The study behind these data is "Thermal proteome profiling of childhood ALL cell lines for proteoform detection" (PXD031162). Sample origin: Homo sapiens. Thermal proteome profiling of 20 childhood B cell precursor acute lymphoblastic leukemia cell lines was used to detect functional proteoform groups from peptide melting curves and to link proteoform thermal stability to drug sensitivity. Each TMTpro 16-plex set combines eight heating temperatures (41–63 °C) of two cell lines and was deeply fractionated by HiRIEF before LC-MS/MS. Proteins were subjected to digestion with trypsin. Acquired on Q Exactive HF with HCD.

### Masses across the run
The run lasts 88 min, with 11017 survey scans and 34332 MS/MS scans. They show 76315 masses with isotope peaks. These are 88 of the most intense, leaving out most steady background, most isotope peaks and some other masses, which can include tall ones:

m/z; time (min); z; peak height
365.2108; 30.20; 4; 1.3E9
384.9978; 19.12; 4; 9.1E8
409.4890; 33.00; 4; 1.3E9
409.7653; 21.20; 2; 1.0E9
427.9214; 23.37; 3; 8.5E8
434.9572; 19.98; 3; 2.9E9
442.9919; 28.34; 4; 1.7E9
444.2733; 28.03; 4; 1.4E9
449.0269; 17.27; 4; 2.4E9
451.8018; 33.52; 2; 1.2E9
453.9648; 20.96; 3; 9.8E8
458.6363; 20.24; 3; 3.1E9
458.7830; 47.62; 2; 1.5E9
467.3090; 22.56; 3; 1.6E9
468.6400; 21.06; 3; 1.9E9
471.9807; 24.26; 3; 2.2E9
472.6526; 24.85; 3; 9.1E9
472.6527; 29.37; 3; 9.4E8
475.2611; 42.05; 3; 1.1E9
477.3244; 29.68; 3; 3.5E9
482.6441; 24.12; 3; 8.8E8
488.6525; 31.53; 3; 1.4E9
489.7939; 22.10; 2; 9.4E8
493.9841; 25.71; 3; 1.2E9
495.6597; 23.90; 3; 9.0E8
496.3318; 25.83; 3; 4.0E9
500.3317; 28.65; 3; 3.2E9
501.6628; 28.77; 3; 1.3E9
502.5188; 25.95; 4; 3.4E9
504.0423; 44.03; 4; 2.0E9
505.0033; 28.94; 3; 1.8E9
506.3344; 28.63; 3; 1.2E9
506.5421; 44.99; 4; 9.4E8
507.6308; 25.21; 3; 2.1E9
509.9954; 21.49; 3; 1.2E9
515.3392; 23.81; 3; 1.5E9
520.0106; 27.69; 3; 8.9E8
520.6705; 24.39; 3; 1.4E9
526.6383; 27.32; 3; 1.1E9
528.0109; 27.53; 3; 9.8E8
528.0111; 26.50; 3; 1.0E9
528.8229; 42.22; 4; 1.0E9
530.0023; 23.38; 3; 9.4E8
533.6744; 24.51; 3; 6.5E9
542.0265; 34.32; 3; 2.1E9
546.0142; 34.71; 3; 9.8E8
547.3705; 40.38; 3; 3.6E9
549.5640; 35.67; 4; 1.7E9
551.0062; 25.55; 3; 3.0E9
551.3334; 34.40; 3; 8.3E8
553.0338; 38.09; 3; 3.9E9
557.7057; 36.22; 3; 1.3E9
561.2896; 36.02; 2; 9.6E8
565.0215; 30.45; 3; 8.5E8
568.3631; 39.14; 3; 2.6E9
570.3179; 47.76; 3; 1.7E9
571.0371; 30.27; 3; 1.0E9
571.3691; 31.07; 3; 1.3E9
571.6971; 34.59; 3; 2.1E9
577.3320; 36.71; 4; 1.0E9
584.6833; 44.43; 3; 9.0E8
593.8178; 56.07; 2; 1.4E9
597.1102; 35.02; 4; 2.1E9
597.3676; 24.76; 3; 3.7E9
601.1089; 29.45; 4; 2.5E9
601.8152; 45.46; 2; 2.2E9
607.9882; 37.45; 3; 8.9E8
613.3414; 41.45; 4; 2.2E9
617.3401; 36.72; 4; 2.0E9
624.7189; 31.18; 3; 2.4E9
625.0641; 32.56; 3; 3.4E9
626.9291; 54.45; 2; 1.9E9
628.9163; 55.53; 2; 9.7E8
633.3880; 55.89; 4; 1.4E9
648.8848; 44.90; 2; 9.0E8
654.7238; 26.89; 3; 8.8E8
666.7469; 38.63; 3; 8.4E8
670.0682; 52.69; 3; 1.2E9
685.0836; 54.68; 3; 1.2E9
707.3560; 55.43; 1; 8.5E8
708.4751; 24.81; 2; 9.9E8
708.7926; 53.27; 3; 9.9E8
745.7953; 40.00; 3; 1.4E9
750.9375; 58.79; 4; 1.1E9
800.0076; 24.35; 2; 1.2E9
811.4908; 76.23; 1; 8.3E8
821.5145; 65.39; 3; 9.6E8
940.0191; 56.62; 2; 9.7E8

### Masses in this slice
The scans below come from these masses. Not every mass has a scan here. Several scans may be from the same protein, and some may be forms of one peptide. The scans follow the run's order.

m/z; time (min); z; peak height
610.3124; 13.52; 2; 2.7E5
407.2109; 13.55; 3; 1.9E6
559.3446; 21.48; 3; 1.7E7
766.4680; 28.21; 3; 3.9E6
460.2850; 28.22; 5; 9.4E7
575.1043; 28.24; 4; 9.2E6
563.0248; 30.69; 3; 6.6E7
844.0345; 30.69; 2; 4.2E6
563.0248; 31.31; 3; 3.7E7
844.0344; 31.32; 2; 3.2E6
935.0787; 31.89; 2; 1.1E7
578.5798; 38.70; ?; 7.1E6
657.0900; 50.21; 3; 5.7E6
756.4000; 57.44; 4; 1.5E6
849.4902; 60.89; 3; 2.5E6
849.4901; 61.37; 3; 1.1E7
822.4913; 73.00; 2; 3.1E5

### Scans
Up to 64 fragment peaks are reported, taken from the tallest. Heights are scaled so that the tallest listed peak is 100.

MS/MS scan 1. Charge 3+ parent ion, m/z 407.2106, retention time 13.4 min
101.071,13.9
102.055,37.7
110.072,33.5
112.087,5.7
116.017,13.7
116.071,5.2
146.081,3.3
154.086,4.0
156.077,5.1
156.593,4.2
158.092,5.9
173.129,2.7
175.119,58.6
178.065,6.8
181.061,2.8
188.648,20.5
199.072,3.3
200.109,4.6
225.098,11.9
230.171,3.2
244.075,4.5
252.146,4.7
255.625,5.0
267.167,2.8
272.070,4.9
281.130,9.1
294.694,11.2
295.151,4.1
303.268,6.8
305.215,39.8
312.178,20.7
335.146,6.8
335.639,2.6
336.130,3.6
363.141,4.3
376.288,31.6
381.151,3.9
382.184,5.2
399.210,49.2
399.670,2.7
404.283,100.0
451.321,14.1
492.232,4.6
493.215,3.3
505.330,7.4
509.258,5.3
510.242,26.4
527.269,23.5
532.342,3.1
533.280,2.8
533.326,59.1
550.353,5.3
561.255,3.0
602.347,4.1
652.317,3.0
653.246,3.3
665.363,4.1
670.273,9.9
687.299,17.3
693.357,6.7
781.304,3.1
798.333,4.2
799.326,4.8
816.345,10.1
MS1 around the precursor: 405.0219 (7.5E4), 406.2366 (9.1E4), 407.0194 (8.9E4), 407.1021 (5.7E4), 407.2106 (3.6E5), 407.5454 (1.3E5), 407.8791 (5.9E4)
Likeliest peptide: [+304.2071]-VEC[+57.0215]QSHR (99%)
From: Proteasome subunit alpha type-7 (PSMA7, O14818)
Labelled peaks: 101.071 imm(Q), 102.055 imm(E), 110.072 imm(H), 112.087 imm(R-NH3), 156.593 y2++, 158.092 y1-NH3, 175.119 y1, 200.109 y3++, 225.098 internal SH, 255.625 y4-NH3++, 295.151 y2-NH3, 305.215 cleaved tag, 312.178 y2, 335.146 y5-H2O++, 335.639 y5-NH3++, 376.288 a1, 382.184 y3-NH3, 399.210 y3, 399.670 y6-H2O++, 404.283 b1, 505.330 a2, 509.258 y4-H2O, 510.242 y4-NH3, 527.269 y4, 533.326 b2, 665.363 a3, 670.273 y5-NH3, 687.299 y5, 693.357 b3, 798.333 y6-H2O, 816.345 y6

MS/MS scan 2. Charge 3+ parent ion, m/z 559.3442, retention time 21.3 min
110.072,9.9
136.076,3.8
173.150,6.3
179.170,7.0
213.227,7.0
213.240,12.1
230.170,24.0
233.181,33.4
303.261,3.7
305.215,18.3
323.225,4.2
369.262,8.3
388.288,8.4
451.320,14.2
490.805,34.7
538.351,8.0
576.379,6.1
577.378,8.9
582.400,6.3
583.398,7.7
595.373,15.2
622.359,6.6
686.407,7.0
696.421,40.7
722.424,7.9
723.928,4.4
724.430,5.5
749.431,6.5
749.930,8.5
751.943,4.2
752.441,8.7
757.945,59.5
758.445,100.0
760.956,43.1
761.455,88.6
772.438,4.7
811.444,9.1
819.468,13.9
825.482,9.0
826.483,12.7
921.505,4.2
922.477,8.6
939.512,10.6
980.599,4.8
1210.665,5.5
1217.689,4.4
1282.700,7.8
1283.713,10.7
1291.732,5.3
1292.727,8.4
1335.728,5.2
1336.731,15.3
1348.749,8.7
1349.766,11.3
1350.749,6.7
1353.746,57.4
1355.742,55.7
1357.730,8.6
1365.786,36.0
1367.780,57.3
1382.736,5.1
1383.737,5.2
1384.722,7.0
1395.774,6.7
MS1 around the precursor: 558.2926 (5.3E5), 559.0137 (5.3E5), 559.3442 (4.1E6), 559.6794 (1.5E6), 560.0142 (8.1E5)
Likeliest peptide: [+304.2071]-K[+304.2071]QN[+0.9840]TGSK[+304.2071] (99%)
From: Heterogeneous nuclear ribonucleoprotein U (HNRNPU, Q00839)
Labelled peaks: 305.215 cleaved tag, 369.262 b1++, 451.320 y1, 490.805 b3++, 538.351 y2, 595.373 y3, 696.421 y4, 811.444 y5, 922.477 y6-NH3, 939.512 y6, 980.599 b3

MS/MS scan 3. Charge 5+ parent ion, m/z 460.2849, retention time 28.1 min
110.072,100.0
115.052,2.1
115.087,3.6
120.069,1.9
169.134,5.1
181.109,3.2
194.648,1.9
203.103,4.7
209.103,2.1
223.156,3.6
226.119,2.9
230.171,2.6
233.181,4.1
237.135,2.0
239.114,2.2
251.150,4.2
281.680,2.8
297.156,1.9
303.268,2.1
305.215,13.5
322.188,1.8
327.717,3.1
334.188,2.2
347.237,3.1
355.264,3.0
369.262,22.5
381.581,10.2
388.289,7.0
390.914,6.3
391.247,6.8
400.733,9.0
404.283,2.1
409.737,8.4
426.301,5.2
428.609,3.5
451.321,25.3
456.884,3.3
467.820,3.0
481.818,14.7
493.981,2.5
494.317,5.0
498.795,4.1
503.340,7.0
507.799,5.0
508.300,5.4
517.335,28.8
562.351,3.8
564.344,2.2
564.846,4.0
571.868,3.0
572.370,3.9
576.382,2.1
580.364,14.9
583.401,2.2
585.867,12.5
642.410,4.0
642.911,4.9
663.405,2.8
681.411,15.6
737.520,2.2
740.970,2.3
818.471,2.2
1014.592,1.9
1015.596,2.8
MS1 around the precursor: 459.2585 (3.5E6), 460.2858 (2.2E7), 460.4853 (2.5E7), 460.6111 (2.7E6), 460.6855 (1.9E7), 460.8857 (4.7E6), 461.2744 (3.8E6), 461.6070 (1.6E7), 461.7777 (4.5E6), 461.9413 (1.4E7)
Likeliest peptide: [+304.2071]-K[+304.2071]PQAHLPVHTEK[+304.2071] (99%)
From: Trafficking protein particle complex subunit 8 (TRAPPC8, Q9Y2L5)
Labelled peaks: 110.072 imm(H), 181.109 internal AH-CO, 209.103 internal AH, 223.156 internal HL-CO, 226.119 internal PQ, 237.135 internal VH, 239.114 internal HT, 251.150 internal HL, 281.680 y2-H2O++, 297.156 internal PQA, 305.215 cleaved tag, 322.188 internal AHL, 334.188 internal PVH, 369.262 b1++, 390.914 b5+++, 391.247 b5+++ isotope, 400.733 y4-H2O++, 409.737 y4++, 428.609 b6+++, 451.321 y1, 456.884 precursor-NH3^5, 481.818 b3++, 493.981 b8+++, 498.795 y6-H2O++, 507.799 y6++, 508.300 y6++ isotope, 517.335 b4++, 562.351 y2-H2O, 564.344 y7++, 580.364 y2, 585.867 b5++, 642.410 b6++, 642.911 b6++ isotope, 663.405 y3-H2O, 681.411 y3, 737.520 b1, 818.471 y4, 1014.592 y6

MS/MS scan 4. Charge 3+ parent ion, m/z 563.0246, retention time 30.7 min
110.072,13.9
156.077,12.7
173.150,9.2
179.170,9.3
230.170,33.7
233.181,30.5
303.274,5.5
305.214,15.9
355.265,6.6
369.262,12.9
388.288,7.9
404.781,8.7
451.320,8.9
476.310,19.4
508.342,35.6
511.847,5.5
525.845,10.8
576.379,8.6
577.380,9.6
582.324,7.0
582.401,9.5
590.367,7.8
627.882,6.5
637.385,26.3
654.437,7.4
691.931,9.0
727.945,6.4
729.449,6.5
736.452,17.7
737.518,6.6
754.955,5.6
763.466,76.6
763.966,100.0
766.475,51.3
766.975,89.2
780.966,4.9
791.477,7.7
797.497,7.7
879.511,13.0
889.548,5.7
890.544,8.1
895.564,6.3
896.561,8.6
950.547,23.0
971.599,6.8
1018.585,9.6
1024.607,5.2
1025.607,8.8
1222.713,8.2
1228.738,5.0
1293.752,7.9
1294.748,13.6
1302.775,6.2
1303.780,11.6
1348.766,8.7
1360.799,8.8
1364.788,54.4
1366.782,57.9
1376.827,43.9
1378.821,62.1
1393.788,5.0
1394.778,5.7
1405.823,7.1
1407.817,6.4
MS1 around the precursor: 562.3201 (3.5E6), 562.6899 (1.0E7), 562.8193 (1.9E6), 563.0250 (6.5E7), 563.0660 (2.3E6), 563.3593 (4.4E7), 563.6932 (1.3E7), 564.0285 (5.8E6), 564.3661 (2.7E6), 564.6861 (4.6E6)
Likeliest peptide: [+304.2071]-K[+304.2071]AE[+14.0157]VEGK[+304.2071] (90%)
From: Heterogeneous nuclear ribonucleoprotein U (HNRNPU, Q00839)
Labelled peaks: 305.214 cleaved tag, 369.262 b1++, 404.781 b2++, 451.320 y1, 476.310 b3++, 508.342 y2, 525.845 b4++, 590.367 b5++, 637.385 y3, 736.452 y4, 737.518 b1, 879.511 y5, 950.547 y6

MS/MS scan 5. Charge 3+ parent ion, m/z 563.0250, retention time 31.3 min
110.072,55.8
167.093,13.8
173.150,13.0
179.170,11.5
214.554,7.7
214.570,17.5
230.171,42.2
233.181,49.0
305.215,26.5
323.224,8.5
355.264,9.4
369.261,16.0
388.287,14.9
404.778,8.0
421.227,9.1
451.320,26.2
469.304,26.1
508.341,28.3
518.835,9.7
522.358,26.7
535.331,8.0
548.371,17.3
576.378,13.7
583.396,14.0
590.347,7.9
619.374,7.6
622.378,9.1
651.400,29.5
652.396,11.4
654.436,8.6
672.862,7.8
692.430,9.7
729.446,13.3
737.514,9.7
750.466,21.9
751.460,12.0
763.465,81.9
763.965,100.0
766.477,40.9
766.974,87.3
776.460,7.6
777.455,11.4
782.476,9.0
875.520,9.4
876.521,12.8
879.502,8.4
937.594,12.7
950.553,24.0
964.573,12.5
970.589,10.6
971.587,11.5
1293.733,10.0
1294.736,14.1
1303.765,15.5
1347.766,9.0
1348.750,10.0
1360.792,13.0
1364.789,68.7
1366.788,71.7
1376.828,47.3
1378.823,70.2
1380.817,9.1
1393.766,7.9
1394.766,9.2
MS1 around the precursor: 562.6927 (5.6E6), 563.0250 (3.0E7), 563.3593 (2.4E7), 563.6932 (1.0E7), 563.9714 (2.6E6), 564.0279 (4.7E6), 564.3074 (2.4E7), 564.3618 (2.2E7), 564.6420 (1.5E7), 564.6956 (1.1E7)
The same precursor as scan 4. A modification may sit on another residue here, which would move the fragments between the two sites. Shared peaks include scan 4's b1, b1++, b2++, y1, y2, y5 and y6.
Likeliest peptide: [+304.2071]-K[+304.2071]AEVE[+14.0157]GK[+304.2071] (90%)
From: Heterogeneous nuclear ribonucleoprotein U (HNRNPU, Q00839)
Labelled peaks: 305.215 cleaved tag, 369.261 b1++, 404.778 b2++, 451.320 y1, 469.304 b3++, 508.341 y2, 518.835 b4++, 651.400 y3, 737.514 b1, 750.466 y4, 879.502 y5, 937.594 b3, 950.553 y6

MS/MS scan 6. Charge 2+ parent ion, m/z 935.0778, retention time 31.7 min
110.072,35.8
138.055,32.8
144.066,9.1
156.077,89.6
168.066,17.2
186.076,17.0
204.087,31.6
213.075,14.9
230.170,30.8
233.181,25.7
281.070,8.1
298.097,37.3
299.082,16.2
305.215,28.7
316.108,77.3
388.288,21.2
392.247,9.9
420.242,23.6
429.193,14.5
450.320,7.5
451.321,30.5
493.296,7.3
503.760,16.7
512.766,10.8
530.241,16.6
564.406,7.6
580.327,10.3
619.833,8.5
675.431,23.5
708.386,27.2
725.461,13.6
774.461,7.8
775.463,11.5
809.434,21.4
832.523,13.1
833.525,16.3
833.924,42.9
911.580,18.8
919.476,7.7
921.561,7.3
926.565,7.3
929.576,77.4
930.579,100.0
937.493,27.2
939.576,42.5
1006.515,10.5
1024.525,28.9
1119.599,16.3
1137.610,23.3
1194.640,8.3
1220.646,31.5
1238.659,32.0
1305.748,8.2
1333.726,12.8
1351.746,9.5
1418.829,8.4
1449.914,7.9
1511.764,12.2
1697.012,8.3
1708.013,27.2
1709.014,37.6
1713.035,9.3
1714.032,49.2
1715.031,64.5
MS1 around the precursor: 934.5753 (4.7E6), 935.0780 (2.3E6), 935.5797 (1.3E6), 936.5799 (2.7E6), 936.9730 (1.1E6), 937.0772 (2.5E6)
Likeliest peptide: [+304.2071]-DSK[+304.2071]PPGNLK[+304.2071] selected as M+1 (99%)
From: DNA-dependent protein kinase catalytic subunit (PRKDC, P78527)
Labelled peaks: 305.215 cleaved tag, 392.247 a1, 420.242 b1, 451.321 y1, 564.406 y2, 832.523 y5, 833.525 y5 isotope, 911.580 a3, 921.561 b3-H2O, 929.576 y6, 930.579 y6 isotope, 939.576 b3

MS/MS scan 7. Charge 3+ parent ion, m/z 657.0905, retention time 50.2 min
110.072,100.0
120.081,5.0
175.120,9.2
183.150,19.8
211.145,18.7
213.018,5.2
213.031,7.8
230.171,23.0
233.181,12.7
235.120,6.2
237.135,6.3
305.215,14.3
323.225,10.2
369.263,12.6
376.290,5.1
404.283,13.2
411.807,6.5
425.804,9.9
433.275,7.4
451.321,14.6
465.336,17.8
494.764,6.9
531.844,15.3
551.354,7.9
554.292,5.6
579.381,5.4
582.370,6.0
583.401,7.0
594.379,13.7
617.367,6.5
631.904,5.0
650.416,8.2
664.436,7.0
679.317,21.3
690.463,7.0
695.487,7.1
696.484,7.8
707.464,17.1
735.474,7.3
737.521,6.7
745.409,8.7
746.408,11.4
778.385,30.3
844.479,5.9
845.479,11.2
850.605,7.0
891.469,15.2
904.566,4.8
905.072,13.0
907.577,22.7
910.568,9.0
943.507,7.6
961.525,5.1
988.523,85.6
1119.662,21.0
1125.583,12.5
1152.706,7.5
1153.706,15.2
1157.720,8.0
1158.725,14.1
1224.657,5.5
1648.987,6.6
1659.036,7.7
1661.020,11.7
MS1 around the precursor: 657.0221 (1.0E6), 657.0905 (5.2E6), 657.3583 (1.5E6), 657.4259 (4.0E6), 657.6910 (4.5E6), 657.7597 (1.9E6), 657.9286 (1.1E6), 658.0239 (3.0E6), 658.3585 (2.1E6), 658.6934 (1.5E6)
Likeliest peptide: [+304.2071]-K[+304.2071]IPDTVLE[+14.0157]K[+304.2071] (90%)
From: DNA-dependent protein kinase catalytic subunit (PRKDC, P78527)
Labelled peaks: 305.215 cleaved tag, 369.263 b1++, 425.804 b2++, 451.321 y1, 531.844 b4++, 582.370 b5++, 594.379 y2, 631.904 b6++, 707.464 y3, 737.521 b1, 850.605 b2, 907.577 y5, 1119.662 y7

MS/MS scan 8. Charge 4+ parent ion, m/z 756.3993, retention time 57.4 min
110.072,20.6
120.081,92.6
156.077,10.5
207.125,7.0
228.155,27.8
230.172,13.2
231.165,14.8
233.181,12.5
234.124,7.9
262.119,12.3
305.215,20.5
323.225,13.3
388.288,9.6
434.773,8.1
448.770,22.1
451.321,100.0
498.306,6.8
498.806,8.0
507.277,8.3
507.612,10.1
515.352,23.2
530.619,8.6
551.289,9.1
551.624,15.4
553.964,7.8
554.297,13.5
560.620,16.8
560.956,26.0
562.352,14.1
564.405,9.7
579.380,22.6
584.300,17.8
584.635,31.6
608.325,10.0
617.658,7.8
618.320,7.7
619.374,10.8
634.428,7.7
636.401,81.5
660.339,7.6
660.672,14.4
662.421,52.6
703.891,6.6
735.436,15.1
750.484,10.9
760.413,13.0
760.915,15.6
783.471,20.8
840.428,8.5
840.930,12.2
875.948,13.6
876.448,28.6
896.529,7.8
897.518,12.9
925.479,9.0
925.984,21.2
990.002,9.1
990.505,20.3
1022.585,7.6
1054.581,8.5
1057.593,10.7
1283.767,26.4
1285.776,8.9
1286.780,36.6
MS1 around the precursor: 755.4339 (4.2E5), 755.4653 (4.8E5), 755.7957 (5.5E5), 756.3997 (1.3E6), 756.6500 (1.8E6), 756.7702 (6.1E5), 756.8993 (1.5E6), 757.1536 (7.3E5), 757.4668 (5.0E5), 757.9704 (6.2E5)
Likeliest peptide: [+304.2071]-PLFPHVLC[+57.0215]HNC[+57.0215]AVEFNFGQK[+304.2071] (99%)
From: Heterogeneous nuclear ribonucleoprotein U (HNRNPU, Q00839)
Labelled peaks: 110.072 imm(H), 120.081 imm(F), 234.124 internal FN-CO, 262.119 internal FN, 305.215 cleaved tag, 448.770 b5++, 451.321 y1, 498.306 b6++, 498.806 b6++ isotope, 507.277 b10+++, 507.612 b10+++ isotope, 515.352 b2, 560.620 b11+++, 560.956 b11+++ isotope, 562.352 y2-NH3, 579.380 y2, 584.300 b12+++, 584.635 b12+++ isotope, 619.374 y3-NH3, 634.428 a3, 636.401 y3, 660.339 b14+++, 660.672 b14+++ isotope, 662.421 b3, 760.413 b10++, 760.915 b10++ isotope, 783.471 y4, 840.428 b11++, 840.930 b11++ isotope, 875.948 b12++, 896.529 b5, 897.518 y5, 925.479 b13++, 990.002 b14++, 990.505 b14++ isotope

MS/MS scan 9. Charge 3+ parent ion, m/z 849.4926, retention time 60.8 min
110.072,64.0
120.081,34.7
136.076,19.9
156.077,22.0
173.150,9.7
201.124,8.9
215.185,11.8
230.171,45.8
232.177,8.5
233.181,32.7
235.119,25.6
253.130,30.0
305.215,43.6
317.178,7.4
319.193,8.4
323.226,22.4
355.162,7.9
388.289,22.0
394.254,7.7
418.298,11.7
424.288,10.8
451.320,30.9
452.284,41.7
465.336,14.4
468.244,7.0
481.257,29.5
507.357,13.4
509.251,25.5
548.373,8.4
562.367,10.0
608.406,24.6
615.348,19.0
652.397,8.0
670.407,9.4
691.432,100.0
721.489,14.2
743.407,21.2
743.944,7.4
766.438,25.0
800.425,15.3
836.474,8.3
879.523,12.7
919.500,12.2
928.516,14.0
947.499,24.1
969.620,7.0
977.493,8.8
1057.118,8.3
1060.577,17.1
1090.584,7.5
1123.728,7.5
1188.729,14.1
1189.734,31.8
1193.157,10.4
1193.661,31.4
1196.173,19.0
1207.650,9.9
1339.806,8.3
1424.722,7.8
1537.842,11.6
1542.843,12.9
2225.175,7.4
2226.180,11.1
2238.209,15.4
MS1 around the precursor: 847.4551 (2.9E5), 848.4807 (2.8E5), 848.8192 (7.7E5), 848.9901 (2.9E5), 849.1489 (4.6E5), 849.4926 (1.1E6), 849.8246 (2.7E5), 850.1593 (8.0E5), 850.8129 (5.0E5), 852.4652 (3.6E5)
Likeliest peptide: [+304.2071]-FYQGFLFSEK[+304.2071]PE[+14.0157]K[+304.2071] (90%)
From: DNA-dependent protein kinase catalytic subunit (PRKDC, P78527)
Labelled peaks: 120.081 imm(F), 136.076 imm(Y), 305.215 cleaved tag, 424.288 a1, 451.320 y1, 452.284 b1, 562.367 y4++, 615.348 b2, 670.407 y6++, 691.432 y3, 743.407 b3, 743.944 y7++, 800.425 b4, 919.500 b10-H2O++, 928.516 b10++, 947.499 b5, 1060.577 b6, 1123.728 y4, 1207.650 b7, 1339.806 y6

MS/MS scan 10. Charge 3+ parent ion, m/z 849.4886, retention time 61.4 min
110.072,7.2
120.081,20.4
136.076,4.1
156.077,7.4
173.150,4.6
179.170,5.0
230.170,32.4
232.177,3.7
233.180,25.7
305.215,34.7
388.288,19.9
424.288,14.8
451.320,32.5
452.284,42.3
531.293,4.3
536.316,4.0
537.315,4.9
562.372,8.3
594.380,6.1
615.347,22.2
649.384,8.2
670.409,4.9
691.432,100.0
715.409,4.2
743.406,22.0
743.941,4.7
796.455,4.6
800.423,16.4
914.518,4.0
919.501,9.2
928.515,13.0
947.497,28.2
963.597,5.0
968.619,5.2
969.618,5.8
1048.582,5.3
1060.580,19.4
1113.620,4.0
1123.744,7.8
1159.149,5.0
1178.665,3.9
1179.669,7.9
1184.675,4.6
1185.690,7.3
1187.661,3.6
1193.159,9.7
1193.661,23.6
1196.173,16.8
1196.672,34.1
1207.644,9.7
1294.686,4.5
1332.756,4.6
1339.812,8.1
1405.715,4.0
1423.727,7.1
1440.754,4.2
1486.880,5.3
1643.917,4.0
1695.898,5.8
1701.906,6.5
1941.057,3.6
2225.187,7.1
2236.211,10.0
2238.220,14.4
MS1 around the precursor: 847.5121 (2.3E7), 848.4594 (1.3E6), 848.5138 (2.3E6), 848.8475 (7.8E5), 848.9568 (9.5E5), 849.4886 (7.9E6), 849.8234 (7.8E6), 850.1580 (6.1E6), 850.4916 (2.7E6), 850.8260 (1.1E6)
The same precursor as scan 9. Shared peaks include that scan's b10++, y1, y3, y4, y4++, y6, y6++ and y7++.
Likeliest peptide: [+304.2071]-FYQGFLFSEK[+304.2071]PE[+14.0157]K[+304.2071] (90%)
From: DNA-dependent protein kinase catalytic subunit (PRKDC, P78527)
Labelled peaks: 120.081 imm(F), 136.076 imm(Y), 305.215 cleaved tag, 424.288 a1, 451.320 y1, 452.284 b1, 562.372 y4++, 594.380 y2, 615.347 b2, 649.384 internal SEK[+304.2071], 670.409 y6++, 691.432 y3, 715.409 a3, 743.406 b3, 743.941 y7++, 796.455 internal FSEK[+304.2071], 800.423 b4, 919.501 a5, 928.515 b10++, 947.497 b5, 1048.582 b12++, 1060.580 b6, 1123.744 y4, 1207.644 b7, 1294.686 b8, 1339.812 y6, 1405.715 b9-H2O, 1423.727 b9, 1486.880 y7

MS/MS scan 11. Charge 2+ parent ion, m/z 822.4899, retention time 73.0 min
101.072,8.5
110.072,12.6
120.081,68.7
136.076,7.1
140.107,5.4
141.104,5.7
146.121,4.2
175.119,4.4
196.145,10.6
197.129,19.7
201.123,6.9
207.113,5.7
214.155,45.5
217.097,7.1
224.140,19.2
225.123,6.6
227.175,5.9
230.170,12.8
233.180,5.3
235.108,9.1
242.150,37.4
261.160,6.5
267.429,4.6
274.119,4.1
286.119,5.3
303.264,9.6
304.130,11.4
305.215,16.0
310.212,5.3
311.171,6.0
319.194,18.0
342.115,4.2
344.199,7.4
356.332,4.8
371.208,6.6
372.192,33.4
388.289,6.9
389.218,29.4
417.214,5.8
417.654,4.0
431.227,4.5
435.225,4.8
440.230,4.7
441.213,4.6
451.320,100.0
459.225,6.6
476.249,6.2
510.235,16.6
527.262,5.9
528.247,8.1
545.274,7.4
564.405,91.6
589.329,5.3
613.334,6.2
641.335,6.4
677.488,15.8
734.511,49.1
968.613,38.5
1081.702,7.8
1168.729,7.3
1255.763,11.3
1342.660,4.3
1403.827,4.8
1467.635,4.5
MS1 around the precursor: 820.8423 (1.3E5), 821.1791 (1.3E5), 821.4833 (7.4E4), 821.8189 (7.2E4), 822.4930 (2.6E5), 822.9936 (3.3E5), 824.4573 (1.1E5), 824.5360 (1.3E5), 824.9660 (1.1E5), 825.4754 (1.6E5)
Likeliest peptide: QLFSSLFSGILK[+304.2071] (99%)
From: DNA-dependent protein kinase catalytic subunit (PRKDC, P78527)
Labelled peaks: 101.072 a1, 120.081 imm(F), 201.123 internal SL, 207.113 internal FS-CO, 214.155 a2, 217.097 internal FS-H2O, 224.140 b2-H2O, 225.123 b2-NH3, 227.175 internal IL, 235.108 internal FS, 242.150 b2, 261.160 internal LF, 305.215 cleaved tag, 371.208 b3-H2O, 372.192 b3-NH3, 389.218 b3, 435.225 internal LFSS, 451.320 y1, 459.225 b4-NH3, 476.249 b4, 545.274 b5-H2O, 564.405 y2, 677.488 y3, 734.511 y4, 968.613 y6, 1081.702 y7, 1168.729 y8, 1255.763 y9

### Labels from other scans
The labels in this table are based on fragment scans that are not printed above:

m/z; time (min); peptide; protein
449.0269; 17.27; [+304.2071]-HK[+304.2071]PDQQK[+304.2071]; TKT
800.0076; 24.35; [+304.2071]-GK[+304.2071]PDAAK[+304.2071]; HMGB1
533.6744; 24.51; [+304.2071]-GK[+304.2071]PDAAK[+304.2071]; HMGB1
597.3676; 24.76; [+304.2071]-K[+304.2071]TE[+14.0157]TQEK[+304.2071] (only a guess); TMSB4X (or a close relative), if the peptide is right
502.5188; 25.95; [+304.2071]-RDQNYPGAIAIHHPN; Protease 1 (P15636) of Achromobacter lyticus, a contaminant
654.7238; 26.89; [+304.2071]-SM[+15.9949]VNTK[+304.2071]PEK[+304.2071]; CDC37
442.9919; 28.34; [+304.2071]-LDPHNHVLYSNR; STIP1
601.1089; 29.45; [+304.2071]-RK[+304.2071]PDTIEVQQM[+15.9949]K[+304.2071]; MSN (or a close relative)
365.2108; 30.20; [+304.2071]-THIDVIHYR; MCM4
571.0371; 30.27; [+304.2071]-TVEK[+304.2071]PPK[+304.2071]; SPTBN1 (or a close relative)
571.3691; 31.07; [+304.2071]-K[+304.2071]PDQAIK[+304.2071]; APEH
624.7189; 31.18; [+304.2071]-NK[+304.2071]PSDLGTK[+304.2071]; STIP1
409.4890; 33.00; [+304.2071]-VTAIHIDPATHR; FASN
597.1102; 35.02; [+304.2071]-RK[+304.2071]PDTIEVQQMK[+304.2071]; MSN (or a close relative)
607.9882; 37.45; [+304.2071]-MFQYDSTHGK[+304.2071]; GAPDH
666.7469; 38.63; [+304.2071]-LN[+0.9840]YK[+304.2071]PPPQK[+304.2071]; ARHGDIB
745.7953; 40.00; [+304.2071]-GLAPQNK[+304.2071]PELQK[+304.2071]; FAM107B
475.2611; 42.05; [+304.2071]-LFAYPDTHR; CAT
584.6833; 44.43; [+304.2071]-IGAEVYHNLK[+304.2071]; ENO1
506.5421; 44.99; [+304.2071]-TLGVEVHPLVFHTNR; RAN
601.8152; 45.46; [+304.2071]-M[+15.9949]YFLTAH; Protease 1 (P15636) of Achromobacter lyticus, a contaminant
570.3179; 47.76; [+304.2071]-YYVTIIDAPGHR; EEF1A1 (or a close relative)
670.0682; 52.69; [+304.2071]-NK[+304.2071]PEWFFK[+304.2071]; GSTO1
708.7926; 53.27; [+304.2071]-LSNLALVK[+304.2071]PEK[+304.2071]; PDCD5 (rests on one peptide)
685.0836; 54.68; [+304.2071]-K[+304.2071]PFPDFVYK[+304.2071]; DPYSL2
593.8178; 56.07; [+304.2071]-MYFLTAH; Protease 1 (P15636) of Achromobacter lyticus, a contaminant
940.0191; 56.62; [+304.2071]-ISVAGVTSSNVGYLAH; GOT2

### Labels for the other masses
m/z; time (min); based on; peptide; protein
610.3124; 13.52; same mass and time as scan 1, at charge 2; [+304.2071]-VEC[+57.0215]QSHR; PSMA7
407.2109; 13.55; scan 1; [+304.2071]-VEC[+57.0215]QSHR; PSMA7
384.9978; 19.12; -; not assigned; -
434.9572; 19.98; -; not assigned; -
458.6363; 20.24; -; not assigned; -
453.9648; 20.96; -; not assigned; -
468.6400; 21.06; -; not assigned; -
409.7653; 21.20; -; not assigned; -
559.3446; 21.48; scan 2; [+304.2071]-K[+304.2071]QN[+0.9840]TGSK[+304.2071]; HNRNPU
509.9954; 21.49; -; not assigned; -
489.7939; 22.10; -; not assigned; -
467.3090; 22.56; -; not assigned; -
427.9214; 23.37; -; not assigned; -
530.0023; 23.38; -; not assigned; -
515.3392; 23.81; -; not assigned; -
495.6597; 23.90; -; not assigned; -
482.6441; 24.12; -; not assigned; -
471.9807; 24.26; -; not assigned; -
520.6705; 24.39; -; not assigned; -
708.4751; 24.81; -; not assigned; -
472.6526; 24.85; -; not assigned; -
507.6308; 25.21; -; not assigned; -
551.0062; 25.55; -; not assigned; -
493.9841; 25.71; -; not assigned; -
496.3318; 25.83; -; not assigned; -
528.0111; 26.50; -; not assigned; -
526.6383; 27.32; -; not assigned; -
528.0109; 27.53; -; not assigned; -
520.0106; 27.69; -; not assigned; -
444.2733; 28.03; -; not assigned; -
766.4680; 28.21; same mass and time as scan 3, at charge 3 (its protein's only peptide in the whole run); [+304.2071]-K[+304.2071]PQAHLPVHTEK[+304.2071]; TRAPPC8 (rests on one peptide)
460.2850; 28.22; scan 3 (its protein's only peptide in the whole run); [+304.2071]-K[+304.2071]PQAHLPVHTEK[+304.2071]; TRAPPC8 (rests on one peptide)
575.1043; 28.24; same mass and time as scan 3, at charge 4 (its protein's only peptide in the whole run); [+304.2071]-K[+304.2071]PQAHLPVHTEK[+304.2071]; TRAPPC8 (rests on one peptide)
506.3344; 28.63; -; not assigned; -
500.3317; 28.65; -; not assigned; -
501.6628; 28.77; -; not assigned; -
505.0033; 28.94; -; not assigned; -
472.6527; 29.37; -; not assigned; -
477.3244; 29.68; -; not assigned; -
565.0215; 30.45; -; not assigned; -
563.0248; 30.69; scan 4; [+304.2071]-K[+304.2071]AE[+14.0157]VEGK[+304.2071]; HNRNPU
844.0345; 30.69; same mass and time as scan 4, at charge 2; [+304.2071]-K[+304.2071]AE[+14.0157]VEGK[+304.2071]; HNRNPU
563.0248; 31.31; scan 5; [+304.2071]-K[+304.2071]AEVE[+14.0157]GK[+304.2071]; HNRNPU
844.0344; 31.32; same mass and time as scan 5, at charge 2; [+304.2071]-K[+304.2071]AEVE[+14.0157]GK[+304.2071]; HNRNPU
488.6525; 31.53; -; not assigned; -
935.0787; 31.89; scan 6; [+304.2071]-DSK[+304.2071]PPGNLK[+304.2071] selected as M+1; PRKDC
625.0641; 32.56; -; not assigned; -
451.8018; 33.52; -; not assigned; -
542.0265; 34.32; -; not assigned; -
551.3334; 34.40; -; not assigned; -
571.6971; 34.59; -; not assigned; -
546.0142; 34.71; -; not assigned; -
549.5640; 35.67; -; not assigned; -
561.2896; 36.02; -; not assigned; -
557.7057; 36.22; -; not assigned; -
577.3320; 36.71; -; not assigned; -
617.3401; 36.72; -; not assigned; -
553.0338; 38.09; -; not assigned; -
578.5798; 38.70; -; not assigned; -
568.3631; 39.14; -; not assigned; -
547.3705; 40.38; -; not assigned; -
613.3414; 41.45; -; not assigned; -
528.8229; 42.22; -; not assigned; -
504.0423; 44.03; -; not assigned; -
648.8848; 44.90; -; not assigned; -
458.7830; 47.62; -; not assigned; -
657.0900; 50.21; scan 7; [+304.2071]-K[+304.2071]IPDTVLE[+14.0157]K[+304.2071]; PRKDC
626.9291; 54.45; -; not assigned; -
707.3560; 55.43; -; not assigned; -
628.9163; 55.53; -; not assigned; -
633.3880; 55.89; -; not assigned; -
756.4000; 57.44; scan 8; [+304.2071]-PLFPHVLC[+57.0215]HNC[+57.0215]AVEFNFGQK[+304.2071]; HNRNPU
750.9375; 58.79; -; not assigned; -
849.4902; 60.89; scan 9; [+304.2071]-FYQGFLFSEK[+304.2071]PE[+14.0157]K[+304.2071]; PRKDC
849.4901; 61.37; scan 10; [+304.2071]-FYQGFLFSEK[+304.2071]PE[+14.0157]K[+304.2071]; PRKDC
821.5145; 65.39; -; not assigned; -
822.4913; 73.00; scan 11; QLFSSLFSGILK[+304.2071]; PRKDC
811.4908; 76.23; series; probably an ethoxylated polymer, in a series with steps of C2H4O; -

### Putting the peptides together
- Scans 2, 4, 5 and 8: 3 peptides of Heterogeneous nuclear ribonucleoprotein U (HNRNPU, Q00839). These scans cover residues 443-462, 620-626 and 682-688 of its 825 residues.
- Scans 6, 7, 9, 10 and 11: 4 peptides of DNA-dependent protein kinase catalytic subunit (PRKDC, P78527). These scans cover residues 165-173, 1961-1973, 2807-2818 and 3673-3681 of its 4128 residues.